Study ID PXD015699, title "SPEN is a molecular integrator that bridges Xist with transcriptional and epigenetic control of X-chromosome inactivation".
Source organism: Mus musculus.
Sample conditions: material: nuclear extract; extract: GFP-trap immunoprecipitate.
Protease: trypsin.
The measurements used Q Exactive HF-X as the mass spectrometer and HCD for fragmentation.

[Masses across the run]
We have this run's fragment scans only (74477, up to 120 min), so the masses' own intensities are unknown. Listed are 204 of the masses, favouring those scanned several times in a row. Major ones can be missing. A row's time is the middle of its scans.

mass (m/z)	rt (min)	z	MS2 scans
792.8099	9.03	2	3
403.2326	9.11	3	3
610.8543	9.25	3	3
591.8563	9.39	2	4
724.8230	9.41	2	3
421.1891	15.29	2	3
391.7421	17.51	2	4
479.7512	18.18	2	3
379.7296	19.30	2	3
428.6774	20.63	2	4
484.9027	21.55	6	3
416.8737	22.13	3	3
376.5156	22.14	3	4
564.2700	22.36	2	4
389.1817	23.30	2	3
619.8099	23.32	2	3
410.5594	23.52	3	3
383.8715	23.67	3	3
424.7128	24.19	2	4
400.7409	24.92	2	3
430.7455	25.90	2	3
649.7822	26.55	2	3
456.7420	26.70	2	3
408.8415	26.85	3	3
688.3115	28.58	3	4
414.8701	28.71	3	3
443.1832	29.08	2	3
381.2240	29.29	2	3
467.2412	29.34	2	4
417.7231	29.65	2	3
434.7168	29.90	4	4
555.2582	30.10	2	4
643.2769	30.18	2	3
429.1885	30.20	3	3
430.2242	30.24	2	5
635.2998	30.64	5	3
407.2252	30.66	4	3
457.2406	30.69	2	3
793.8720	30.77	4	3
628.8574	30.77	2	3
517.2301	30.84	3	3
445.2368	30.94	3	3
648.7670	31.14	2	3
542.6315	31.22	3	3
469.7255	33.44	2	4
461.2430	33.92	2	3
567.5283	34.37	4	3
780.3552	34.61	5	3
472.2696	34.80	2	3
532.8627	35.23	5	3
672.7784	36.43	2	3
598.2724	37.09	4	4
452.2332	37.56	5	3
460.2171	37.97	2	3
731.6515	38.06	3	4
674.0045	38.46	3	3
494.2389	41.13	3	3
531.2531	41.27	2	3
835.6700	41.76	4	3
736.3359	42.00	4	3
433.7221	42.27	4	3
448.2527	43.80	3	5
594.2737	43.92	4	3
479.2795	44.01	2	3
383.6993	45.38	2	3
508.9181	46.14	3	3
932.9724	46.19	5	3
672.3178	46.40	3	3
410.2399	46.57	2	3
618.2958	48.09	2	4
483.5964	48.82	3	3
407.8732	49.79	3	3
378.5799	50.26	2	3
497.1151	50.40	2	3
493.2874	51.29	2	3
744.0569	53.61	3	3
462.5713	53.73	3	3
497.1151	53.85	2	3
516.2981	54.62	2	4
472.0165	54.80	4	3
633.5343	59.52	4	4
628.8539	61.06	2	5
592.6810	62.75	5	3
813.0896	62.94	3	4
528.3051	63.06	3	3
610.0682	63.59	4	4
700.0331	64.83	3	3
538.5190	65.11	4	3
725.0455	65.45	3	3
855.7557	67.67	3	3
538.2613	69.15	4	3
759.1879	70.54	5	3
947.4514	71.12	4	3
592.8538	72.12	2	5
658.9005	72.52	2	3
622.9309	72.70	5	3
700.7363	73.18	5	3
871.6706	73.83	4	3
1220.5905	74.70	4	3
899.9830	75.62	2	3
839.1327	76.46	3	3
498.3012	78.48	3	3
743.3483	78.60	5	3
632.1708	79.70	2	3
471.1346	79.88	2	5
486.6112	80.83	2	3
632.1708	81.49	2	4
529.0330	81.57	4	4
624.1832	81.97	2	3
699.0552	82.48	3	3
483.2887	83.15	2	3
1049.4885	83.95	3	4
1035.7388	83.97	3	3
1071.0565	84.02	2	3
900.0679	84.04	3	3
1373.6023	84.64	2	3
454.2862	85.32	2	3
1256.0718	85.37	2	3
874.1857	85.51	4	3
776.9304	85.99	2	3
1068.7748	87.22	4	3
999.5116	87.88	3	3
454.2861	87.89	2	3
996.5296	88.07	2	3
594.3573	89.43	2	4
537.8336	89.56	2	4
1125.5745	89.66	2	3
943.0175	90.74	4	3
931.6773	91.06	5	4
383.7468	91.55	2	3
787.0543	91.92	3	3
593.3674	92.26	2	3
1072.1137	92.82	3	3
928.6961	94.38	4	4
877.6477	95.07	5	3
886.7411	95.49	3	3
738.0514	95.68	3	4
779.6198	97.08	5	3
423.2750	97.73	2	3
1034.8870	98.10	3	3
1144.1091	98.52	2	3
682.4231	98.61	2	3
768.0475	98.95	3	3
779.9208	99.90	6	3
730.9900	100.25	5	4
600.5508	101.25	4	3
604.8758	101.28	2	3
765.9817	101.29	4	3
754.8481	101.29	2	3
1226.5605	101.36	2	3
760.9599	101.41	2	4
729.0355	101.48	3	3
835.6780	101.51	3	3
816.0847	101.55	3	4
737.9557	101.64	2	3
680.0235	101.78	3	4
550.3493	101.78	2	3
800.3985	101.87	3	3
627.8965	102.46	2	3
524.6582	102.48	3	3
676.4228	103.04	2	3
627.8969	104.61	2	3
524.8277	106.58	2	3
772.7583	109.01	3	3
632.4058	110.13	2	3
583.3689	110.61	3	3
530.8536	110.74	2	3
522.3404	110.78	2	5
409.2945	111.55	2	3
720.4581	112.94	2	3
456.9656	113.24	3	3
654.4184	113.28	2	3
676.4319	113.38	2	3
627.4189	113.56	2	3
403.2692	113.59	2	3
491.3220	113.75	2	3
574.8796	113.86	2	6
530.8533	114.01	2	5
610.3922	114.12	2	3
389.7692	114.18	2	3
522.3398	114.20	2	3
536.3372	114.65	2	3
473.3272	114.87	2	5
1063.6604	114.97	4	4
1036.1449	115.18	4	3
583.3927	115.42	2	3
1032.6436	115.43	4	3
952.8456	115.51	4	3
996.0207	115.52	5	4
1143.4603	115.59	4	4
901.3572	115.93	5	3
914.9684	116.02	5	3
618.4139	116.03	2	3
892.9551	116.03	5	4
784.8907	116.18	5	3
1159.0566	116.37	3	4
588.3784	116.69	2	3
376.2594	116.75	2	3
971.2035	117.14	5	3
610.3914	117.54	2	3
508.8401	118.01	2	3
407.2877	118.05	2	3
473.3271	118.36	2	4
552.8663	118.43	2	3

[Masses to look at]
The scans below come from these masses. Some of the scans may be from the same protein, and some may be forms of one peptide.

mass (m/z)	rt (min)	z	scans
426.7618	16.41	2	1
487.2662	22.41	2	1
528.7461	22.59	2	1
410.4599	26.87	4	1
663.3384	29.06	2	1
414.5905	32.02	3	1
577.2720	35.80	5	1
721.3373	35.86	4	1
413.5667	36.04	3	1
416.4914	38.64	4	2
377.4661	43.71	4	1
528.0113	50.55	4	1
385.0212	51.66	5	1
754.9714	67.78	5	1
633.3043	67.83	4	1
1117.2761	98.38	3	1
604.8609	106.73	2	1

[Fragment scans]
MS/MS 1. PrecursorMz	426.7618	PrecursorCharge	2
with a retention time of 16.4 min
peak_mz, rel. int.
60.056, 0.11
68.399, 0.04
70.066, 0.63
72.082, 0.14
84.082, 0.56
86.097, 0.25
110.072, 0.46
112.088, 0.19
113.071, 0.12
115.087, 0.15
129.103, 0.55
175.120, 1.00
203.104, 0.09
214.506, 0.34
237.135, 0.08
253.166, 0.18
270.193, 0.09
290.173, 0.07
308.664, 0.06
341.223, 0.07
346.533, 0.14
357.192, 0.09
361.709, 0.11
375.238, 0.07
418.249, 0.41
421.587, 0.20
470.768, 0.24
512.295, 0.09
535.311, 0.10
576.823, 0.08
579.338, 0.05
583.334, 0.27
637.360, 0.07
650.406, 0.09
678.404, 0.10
Possible peptides:
1) LRAHTVR | high
Source protein: Myc-associated zinc finger protein (Maz, P56671)
Peak assignments:
m/z 175.12: y1
m/z 110.07: Imm-H
m/z 418.25: precursor-NH3^2+
m/z 583.33: y5
m/z 86.10: Imm-L/I
m/z 112.09: Imm-R-NH3
m/z 253.17: b2-NH3
m/z 72.08: Imm-V
m/z 361.71: y6-NH3^2+
m/z 678.40: b6
m/z 270.19: b2
m/z 512.30: y4
m/z 290.17: b5^2+
m/z 375.24: y3
m/z 579.34: b5

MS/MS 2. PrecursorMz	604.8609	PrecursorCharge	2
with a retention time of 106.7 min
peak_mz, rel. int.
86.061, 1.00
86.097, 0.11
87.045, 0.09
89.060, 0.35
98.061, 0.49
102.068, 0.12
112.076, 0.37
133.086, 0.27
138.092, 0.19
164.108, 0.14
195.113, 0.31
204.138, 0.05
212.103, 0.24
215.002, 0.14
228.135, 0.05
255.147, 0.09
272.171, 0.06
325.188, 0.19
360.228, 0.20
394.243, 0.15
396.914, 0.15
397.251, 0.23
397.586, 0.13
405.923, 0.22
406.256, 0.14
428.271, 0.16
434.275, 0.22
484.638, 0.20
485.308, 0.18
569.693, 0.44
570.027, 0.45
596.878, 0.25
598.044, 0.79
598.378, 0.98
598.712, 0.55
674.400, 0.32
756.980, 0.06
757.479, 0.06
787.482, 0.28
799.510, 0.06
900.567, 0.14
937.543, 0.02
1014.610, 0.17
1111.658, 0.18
Possible peptides:
1) PPNLLALFAPR | high
Source protein: U1 small nuclear ribonucleoprotein 70 kDa (Snrnp70, Q62376)
Peak assignments:
m/z 674.40: y6
m/z 195.11: b2
m/z 787.48: y7
m/z 1111.66: y10
m/z 1014.61: y9
m/z 394.24: y7^2+
m/z 900.57: y8
m/z 86.10: Imm-L/I
m/z 255.15: y2-NH3
m/z 272.17: y2
m/z 937.54: b9

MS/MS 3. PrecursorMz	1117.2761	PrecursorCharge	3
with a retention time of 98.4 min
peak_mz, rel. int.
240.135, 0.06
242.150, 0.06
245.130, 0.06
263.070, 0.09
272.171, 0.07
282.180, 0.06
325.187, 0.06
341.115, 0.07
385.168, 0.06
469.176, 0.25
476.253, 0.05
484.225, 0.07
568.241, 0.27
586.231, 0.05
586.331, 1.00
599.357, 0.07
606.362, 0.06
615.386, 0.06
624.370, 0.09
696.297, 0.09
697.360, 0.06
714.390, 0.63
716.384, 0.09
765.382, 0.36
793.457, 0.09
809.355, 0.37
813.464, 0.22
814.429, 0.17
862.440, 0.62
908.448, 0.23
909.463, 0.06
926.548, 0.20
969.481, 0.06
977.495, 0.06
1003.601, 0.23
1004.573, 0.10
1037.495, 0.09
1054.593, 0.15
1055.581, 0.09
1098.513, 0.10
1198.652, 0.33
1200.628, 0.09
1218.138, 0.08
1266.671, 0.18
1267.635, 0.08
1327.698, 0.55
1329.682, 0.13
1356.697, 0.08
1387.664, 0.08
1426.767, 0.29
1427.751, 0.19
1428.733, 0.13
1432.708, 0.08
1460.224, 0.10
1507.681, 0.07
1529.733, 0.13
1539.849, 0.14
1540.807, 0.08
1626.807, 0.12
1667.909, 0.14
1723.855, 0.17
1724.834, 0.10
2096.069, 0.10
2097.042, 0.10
Possible peptides:
1) TQPLALPPPPPPPLPLPPPPSPPLADEQPEPR | fairly high
Source protein: Choline kinase alpha (Chka, O54804)
Peak assignments:
m/z 862.44: y16^2+
m/z 765.38: y14^2+
m/z 1266.67: y24^2+
m/z 1723.86: y16
m/z 1529.73: y14
m/z 1626.81: y15
m/z 1037.50: y9-NH3
m/z 624.37: b6
m/z 1432.71: y13
m/z 1218.14: y23^2+
m/z 272.17: y2
m/z 599.36: internal PPPPPL
m/z 606.36: b6-H2O
m/z 615.39: internal PPPLPL
m/z 282.18: internal PLA

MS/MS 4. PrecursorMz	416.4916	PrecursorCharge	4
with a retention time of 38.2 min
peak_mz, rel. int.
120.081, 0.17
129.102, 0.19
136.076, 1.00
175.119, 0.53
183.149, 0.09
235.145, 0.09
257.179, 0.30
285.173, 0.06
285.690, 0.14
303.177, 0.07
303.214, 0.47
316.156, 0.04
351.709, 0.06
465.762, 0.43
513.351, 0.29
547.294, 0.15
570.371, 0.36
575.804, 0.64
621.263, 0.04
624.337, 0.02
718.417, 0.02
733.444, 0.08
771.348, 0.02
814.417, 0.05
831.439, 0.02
Possible peptides:
1) LRREFEVYGPIKR | high
Source protein: U1 small nuclear ribonucleoprotein 70 kDa (Snrnp70, Q62376)
Peak assignments:
m/z 136.08: Imm-Y
m/z 575.80: b9^2+
m/z 175.12: y1
m/z 303.21: y2
m/z 465.76: b7^2+
m/z 570.37: y5
m/z 257.18: y4^2+
m/z 513.35: y4
m/z 120.08: Imm-F
m/z 547.29: b8^2+
m/z 285.69: y5^2+
m/z 351.71: b5^2+
m/z 814.42: b6-NH3
m/z 624.34: b10^2+

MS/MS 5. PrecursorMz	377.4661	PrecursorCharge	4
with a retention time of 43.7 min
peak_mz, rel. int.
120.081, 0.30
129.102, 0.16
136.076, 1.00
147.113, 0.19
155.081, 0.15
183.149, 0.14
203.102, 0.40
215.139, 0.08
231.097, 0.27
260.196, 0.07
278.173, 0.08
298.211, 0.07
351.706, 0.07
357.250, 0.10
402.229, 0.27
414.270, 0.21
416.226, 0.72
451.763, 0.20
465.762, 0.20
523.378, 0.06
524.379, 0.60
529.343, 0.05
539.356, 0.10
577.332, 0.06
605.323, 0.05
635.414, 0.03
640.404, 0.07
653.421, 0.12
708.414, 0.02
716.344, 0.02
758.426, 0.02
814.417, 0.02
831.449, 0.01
Against scan 4, the neutral mass is about 156.10 Da lighter. The peaks in common include scan 4's b5^2+ and b7^2+. Moved by the same mass: scan 4's y2 to 147.11 (y1 here), y4 to 357.25 (y3 here), y5 to 414.27 (y4 here).
Possible peptides:
1) LRREFEVYGPIK | high
Source protein: U1 small nuclear ribonucleoprotein 70 kDa (Snrnp70, Q62376)
Peak assignments:
m/z 136.08: Imm-Y
m/z 416.23: b6^2+
m/z 120.08: Imm-F
m/z 414.27: y4
m/z 465.76: b7^2+
m/z 147.11: y1
m/z 129.10: y1-H2O
m/z 155.08: internal GP
m/z 357.25: y3
m/z 278.17: b4^2+
m/z 351.71: b5^2+
m/z 260.20: y2
m/z 577.33: y5
m/z 814.42: b6-NH3
m/z 831.45: b6

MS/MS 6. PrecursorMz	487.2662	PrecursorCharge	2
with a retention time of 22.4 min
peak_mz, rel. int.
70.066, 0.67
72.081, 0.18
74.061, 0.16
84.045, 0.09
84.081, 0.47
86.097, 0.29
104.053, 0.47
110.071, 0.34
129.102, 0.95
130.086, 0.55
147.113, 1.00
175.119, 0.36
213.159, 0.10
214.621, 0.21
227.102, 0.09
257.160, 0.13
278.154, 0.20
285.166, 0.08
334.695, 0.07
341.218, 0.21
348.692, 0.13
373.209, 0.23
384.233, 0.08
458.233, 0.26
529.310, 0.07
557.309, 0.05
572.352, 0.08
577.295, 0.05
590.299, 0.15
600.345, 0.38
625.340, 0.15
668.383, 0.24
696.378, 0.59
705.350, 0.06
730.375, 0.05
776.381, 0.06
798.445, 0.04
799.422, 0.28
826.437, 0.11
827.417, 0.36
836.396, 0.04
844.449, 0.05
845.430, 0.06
Possible peptides:
1) AGRVPSGAMK | high
Source protein: Myc-associated zinc finger protein (Maz, P56671)
Peak assignments:
m/z 147.11: y1
m/z 129.10: y1-H2O
m/z 70.07: Imm-P
m/z 696.38: b8
m/z 130.09: y1-NH3
m/z 84.08: Imm-K-NH3
m/z 104.05: Imm-M
m/z 827.42: b9
m/z 799.42: a9
m/z 668.38: a8
m/z 278.15: y2
m/z 72.08: Imm-V
m/z 590.30: y6
m/z 625.34: b7
m/z 348.69: b8^2+
m/z 384.23: b4
m/z 285.17: b3

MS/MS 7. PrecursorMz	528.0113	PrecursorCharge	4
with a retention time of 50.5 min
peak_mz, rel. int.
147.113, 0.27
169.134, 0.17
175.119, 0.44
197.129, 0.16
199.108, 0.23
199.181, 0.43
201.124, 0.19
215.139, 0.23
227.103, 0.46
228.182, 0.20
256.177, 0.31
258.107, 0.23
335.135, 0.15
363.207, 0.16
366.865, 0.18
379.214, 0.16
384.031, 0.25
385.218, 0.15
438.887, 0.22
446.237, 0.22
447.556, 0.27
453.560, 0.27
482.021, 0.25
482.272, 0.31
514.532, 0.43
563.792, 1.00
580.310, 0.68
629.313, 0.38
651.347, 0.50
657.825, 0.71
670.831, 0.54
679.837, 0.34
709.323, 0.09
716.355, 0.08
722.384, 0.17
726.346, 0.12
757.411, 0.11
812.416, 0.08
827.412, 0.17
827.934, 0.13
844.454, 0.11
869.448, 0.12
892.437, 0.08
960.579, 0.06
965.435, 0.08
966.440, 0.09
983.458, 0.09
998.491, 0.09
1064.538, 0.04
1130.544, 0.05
Possible peptides:
1) QEPGSNQEIKEFAAGYNVK | fairly high
Source protein: Phospholipid hydroperoxide glutathione peroxidase GPX4 (Gpx4, O70325)
Peak assignments:
m/z 563.79: y10^2+
m/z 580.31: y5
m/z 651.35: y6
m/z 147.11: y1
m/z 258.11: b2
m/z 722.38: y7
m/z 335.14: internal GYN
m/z 869.45: y8
m/z 998.49: y9
m/z 983.46: b9
m/z 966.44: b9-H2O iso1
m/z 965.44: b9-H2O

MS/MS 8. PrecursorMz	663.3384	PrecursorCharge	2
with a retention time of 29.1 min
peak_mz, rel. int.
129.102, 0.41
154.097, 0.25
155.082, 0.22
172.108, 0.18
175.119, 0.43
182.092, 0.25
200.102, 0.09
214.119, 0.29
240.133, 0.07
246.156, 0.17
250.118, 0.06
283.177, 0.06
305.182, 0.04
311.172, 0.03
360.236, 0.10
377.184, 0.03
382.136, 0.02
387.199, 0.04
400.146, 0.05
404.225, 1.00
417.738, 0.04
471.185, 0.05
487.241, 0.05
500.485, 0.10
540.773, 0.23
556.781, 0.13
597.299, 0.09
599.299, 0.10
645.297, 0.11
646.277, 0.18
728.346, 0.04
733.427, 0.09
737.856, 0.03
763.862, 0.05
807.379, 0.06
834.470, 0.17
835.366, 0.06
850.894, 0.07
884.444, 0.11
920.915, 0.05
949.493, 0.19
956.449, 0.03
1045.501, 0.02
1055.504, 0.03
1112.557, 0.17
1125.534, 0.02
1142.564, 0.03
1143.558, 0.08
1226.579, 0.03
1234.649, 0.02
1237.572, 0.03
Possible peptides:
1) VNYDTTESKLR | high
Source protein: U1 small nuclear ribonucleoprotein 70 kDa (Snrnp70, Q62376)
Peak assignments:
m/z 175.12: y1
m/z 214.12: b2
m/z 949.49: y8
m/z 1112.56: y9
m/z 834.47: y7
m/z 556.78: y9^2+
m/z 733.43: y6
m/z 417.74: y7^2+
m/z 377.18: b3

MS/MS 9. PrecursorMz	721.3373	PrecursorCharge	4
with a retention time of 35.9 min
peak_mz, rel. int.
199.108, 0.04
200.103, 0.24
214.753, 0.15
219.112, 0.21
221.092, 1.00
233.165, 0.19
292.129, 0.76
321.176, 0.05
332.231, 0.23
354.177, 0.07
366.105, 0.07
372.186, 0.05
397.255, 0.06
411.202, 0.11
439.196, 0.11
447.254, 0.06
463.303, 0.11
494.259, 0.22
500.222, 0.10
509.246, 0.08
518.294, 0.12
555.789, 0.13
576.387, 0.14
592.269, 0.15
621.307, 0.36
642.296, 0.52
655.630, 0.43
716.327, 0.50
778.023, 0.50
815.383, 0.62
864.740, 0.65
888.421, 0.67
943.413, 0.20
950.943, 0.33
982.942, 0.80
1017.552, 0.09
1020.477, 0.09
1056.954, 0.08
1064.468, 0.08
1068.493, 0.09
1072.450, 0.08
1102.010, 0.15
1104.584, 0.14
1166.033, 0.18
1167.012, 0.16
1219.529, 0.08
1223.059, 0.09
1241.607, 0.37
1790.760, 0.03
Possible peptides:
1) GYAFIEYEHERDMHSAYKHADGKK | fairly high
Source protein: U1 small nuclear ribonucleoprotein 70 kDa (Snrnp70, Q62376)
Peak assignments:
m/z 221.09: b2
m/z 292.13: b3
m/z 815.38: y20^3+
m/z 332.23: y3
m/z 1166.03: y19^2+
m/z 1104.58: y10
m/z 518.29: y5
m/z 439.20: b4
m/z 411.20: a4
m/z 1017.55: y9
m/z 447.25: y4
m/z 372.19: internal ADGK

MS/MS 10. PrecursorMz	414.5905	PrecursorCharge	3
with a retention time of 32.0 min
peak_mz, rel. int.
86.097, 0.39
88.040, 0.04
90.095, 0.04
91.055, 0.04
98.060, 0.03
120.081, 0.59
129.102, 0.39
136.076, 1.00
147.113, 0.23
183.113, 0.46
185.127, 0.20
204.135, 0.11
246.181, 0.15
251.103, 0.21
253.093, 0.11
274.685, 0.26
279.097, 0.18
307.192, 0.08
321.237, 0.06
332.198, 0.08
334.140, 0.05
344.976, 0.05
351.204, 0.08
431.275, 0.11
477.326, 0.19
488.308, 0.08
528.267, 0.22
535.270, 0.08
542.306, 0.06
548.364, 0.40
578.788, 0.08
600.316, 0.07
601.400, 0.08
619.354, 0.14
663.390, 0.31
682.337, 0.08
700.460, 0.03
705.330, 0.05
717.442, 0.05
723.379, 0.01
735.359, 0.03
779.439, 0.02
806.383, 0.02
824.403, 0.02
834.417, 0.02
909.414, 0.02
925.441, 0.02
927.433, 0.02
Possible peptides:
1) RAGKEVLLEVK | fairly high
Source protein: Beta-2-syntrophin (Sntb2, Q61235) (or a close relative)
Peak assignments:
m/z 129.10: y1-H2O
m/z 86.10: Imm-L/I
m/z 147.11: y1
m/z 246.18: y2
m/z 488.31: y4
m/z 542.31: b5
m/z 700.46: y6

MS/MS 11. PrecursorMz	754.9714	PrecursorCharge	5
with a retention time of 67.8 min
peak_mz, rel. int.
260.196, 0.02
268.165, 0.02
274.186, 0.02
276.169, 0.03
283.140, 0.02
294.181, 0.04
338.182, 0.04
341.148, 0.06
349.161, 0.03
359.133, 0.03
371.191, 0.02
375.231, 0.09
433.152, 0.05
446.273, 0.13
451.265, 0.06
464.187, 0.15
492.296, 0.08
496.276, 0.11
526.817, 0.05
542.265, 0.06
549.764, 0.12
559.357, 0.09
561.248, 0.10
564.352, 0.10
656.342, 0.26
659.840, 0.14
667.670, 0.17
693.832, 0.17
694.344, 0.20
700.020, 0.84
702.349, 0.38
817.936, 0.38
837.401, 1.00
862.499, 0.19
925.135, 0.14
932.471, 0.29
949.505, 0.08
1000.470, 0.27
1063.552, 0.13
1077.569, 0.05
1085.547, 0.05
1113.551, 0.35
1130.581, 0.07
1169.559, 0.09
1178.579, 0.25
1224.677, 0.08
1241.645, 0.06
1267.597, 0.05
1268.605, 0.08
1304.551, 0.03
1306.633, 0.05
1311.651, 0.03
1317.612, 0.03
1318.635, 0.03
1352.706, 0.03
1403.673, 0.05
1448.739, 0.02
Possible peptides:
1) RQQEVETELKMWDPHNDPNAQGDAFKTLFVAR | fairly high
Source protein: U1 small nuclear ribonucleoprotein 70 kDa (Snrnp70, Q62376)
Peak assignments:
m/z 837.40: b13^2+
m/z 700.02: y19^3+
m/z 817.94: y15^2+
m/z 1113.55: b9
m/z 932.47: y17^2+
m/z 1000.47: b8
m/z 667.67: y18^3+
m/z 464.19: internal DPHN
m/z 561.25: internal KMWD
m/z 1224.68: y11
m/z 492.30: y4
m/z 542.27: b4
m/z 1241.65: b10
m/z 526.82: y9^2+
m/z 433.15: internal MWD
m/z 276.17: internal FK
m/z 349.16: internal PHN
m/z 283.14: internal PNA
Probable second peptide in the scan: LHSIILANPQDNENFIATVR, charge 3, m/z 755.74; its peaks: y2 274.19, b3 338.18, y4 446.27, b4 451.27, y5 559.36, b5 564.35, y8 949.51, y9 1063.55, y10 1178.58, y11 1306.63

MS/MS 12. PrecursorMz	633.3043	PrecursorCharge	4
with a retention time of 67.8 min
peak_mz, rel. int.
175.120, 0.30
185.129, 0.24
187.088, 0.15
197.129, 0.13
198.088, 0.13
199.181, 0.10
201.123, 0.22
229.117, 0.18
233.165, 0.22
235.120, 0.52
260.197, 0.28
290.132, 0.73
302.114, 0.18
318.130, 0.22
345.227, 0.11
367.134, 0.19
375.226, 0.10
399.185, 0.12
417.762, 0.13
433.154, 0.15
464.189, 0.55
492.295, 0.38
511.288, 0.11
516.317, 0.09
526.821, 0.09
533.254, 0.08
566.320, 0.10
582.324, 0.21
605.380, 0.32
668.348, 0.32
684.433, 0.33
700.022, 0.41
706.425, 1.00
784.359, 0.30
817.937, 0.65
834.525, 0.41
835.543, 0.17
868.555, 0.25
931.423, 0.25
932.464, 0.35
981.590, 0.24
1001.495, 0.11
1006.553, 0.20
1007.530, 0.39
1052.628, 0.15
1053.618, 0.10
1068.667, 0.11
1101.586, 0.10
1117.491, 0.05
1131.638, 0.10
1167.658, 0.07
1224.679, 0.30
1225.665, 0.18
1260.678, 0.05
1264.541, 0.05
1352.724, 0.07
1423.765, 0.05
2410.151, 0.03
Relative to scan 11, this peptide measures about 1240.63 Da lighter. The peaks in common include scan 11's y4, y9^2+, y11, y15^2+, y17^2+ and y19^3+.
Possible peptides:
1) MWDPHNDPNAQGDAFKTLFVAR | high
Source protein: U1 small nuclear ribonucleoprotein 70 kDa (Snrnp70, Q62376)
Peak assignments:
m/z 706.43: y6
m/z 290.13: a2
m/z 817.94: y15^2+
m/z 464.19: internal DPHN
m/z 235.12: internal PH
m/z 700.02: y19^3+
m/z 834.53: y7
m/z 492.30: y4
m/z 932.46: y17^2+
m/z 668.35: y12-NH3^2+
m/z 605.38: y5
m/z 175.12: y1
m/z 1224.68: y11
m/z 981.59: y8
m/z 318.13: b2
m/z 367.13: internal HND
m/z 302.11: internal WD
m/z 1052.63: y9
m/z 433.15: b3
m/z 417.76: y7^2+
m/z 345.23: y3
m/z 526.82: y9^2+
m/z 1167.66: y10
m/z 1352.72: y12
m/z 1423.77: y13

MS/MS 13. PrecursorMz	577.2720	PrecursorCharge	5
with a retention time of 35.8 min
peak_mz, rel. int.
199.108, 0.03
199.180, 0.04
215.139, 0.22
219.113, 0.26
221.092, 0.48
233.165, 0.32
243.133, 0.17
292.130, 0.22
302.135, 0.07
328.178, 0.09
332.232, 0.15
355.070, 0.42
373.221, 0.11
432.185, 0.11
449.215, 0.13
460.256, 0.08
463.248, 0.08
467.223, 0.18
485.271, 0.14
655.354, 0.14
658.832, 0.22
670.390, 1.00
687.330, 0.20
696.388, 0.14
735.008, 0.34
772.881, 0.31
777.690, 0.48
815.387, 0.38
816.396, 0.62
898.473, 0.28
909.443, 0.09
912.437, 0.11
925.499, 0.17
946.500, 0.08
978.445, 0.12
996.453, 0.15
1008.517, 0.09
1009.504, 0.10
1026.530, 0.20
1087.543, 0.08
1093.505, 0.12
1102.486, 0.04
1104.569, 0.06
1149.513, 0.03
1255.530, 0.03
The same neutral mass as scan 9, at another charge and at about the same time. Shared peaks include that scan's b2, b3, y3, y10 and y20^3+.
Possible peptides:
1) GYAFIEYEHERDMHSAYKHADGKK | fairly high
Source protein: U1 small nuclear ribonucleoprotein 70 kDa (Snrnp70, Q62376)
Peak assignments:
m/z 777.69: y19^3+
m/z 221.09: b2
m/z 815.39: y20^3+
m/z 292.13: b3
m/z 332.23: y3
m/z 655.35: y6
m/z 328.18: y6^2+
m/z 946.50: y8
m/z 1087.54: y10-NH3
m/z 1104.57: y10

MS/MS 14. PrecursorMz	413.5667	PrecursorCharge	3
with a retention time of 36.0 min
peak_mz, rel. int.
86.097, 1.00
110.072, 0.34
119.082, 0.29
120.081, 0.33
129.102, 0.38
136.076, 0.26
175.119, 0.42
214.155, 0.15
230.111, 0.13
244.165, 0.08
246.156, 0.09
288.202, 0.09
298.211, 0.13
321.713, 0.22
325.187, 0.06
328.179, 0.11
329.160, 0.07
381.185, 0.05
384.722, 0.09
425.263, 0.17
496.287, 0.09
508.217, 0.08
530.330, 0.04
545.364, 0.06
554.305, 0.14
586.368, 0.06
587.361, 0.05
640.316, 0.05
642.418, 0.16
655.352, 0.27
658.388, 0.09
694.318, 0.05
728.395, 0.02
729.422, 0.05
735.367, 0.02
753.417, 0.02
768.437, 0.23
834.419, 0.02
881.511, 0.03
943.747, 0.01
Possible peptides:
1) TQQILTEHIR | high
Source protein: Nuclear receptor subfamily 0 group B member 1 (Nr0b1, Q61066)
Peak assignments:
m/z 86.10: Imm-L/I
m/z 175.12: y1
m/z 110.07: Imm-H
m/z 655.35: y5
m/z 768.44: y6
m/z 425.26: y3
m/z 554.31: y4
m/z 230.11: b2
m/z 328.18: y5^2+
m/z 288.20: y2
m/z 496.29: y8-H2O^2+
m/z 384.72: y6^2+

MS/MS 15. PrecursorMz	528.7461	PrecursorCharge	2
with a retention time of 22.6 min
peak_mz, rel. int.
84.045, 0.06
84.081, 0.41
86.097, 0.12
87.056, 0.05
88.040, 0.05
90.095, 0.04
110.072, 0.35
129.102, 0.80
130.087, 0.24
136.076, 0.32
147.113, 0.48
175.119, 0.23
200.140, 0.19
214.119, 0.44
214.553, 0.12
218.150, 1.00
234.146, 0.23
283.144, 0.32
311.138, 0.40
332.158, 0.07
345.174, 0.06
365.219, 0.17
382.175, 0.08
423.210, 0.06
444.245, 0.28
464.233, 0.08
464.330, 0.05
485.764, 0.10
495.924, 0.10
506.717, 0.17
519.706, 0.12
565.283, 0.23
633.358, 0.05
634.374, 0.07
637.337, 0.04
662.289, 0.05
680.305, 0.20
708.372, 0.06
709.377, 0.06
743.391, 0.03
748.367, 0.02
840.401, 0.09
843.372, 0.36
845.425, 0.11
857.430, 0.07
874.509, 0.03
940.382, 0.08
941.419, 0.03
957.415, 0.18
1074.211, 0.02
Compared with scan 8, this peptide measures about 269.18 Da lighter. Recurring here: that scan's b2. Shifted by that mass, divided by the ion's charge: that scan's y6 to 464.23 (y4 here), y7 to 565.28 (y5 here), y7^2+ to 283.14 (y5^2+ here), y8 to 680.31 (y6 here), y9 to 843.37 (y7 here).
Possible peptides:
1) VNYDTTESK | high
Source protein: U1 small nuclear ribonucleoprotein 70 kDa (Snrnp70, Q62376)
Peak assignments:
m/z 129.10: y1-H2O
m/z 147.11: y1
m/z 214.12: b2
m/z 84.08: Imm-K-NH3
m/z 843.37: y7
m/z 283.14: y5^2+
m/z 136.08: Imm-Y
m/z 130.09: y1-NH3
m/z 234.15: y2
m/z 565.28: y5
m/z 680.31: y6
m/z 957.42: y8
m/z 940.38: y8-NH3
m/z 464.23: y4
m/z 84.05: Imm-E-H2O
m/z 345.17: y3-H2O
m/z 88.04: Imm-D
m/z 87.06: Imm-N

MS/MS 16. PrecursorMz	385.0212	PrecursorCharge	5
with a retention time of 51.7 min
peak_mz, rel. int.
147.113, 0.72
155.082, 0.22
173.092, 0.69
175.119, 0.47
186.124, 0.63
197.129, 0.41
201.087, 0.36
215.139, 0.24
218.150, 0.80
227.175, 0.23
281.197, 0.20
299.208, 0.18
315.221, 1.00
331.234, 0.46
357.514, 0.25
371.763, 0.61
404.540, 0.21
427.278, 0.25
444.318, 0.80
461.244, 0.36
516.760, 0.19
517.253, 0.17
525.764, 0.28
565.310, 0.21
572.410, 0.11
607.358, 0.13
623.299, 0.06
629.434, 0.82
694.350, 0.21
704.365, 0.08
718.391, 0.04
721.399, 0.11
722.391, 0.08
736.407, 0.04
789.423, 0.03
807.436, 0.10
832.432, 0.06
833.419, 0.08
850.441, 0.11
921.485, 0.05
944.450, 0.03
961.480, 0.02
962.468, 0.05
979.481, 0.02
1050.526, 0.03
Possible peptides:
1) AEKVHELNEEIGKLLAK | high
Source protein: Putative RNA-binding protein Luc7-like 1 (Luc7l, Q9CYI4)
Peak assignments:
m/z 315.22: y6^2+
m/z 629.43: y6
m/z 218.15: y2
m/z 444.32: y4
m/z 147.11: y1
m/z 173.09: a2
m/z 186.12: internal GK
m/z 371.76: y7^2+
m/z 331.23: y3
m/z 461.24: b8^2+
m/z 201.09: b2
m/z 525.76: b9^2+
m/z 427.28: y8-H2O^2+
m/z 227.18: internal LL
m/z 565.31: b5
m/z 694.35: b6
m/z 516.76: b9-H2O^2+
m/z 299.21: internal IGK
m/z 517.25: b9-NH3^2+
m/z 572.41: y5
m/z 807.44: b7
m/z 921.49: b8
m/z 1050.53: b9
m/z 789.42: b7-H2O

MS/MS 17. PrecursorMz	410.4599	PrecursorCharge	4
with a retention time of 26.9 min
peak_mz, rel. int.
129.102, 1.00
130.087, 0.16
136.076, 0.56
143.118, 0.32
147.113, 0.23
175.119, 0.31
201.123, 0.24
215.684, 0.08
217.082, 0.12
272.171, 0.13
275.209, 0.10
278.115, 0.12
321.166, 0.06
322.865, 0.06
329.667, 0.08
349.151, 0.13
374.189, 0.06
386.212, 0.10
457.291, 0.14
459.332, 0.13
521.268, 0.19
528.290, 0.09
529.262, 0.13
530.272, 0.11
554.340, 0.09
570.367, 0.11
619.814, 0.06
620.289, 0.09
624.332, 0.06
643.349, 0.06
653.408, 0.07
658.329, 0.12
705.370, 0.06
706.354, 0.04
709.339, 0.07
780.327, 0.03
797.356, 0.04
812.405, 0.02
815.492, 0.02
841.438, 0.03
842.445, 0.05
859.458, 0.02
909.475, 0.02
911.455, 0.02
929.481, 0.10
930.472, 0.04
Possible peptides:
1) TDALTAHSAIHGTTSR | high
Source protein: SUN domain-containing protein 1 (Sun1, Q9D666)
Peak assignments:
m/z 175.12: y1
m/z 521.27: y5
m/z 217.08: b2
m/z 658.33: y6
m/z 929.48: y9
m/z 386.21: y7^2+
m/z 329.67: y6^2+
m/z 619.81: y12^2+
m/z 842.45: y8

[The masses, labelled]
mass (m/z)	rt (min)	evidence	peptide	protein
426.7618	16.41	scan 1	LRAHTVR	Maz
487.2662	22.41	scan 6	AGRVPSGAMK	Maz
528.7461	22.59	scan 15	VNYDTTESK	Snrnp70
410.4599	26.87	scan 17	TDALTAHSAIHGTTSR	Sun1
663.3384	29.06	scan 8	VNYDTTESKLR	Snrnp70
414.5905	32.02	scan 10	RAGKEVLLEVK	Sntb2 (or a close relative)
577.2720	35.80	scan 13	GYAFIEYEHERDMHSAYKHADGKK	Snrnp70
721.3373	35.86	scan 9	GYAFIEYEHERDMHSAYKHADGKK	Snrnp70
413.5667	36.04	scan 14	TQQILTEHIR	Nr0b1
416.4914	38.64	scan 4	LRREFEVYGPIKR	Snrnp70
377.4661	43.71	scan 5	LRREFEVYGPIK	Snrnp70
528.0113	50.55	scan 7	QEPGSNQEIKEFAAGYNVK	Gpx4
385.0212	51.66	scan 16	AEKVHELNEEIGKLLAK	Luc7l
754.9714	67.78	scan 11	RQQEVETELKMWDPHNDPNAQGDAFKTLFVAR	Snrnp70
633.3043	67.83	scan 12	MWDPHNDPNAQGDAFKTLFVAR	Snrnp70
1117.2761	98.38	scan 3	TQPLALPPPPPPPLPLPPPPSPPLADEQPEPR	Chka
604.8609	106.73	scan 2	PPNLLALFAPR	Snrnp70

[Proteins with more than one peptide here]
- Scans 1 and 6: 2 peptides of Myc-associated zinc finger protein (Maz, P56671). These scans cover residues 217-226 and 381-387 of its 477 residues.
- Scans 2, 4, 5, 8, 9, 11, 12, 13 and 15: 8 peptides of U1 small nuclear ribonucleoprotein 70 kDa (Snrnp70, Q62376). These scans cover residues 6-16, 78-131 and 145-168 of its 448 residues.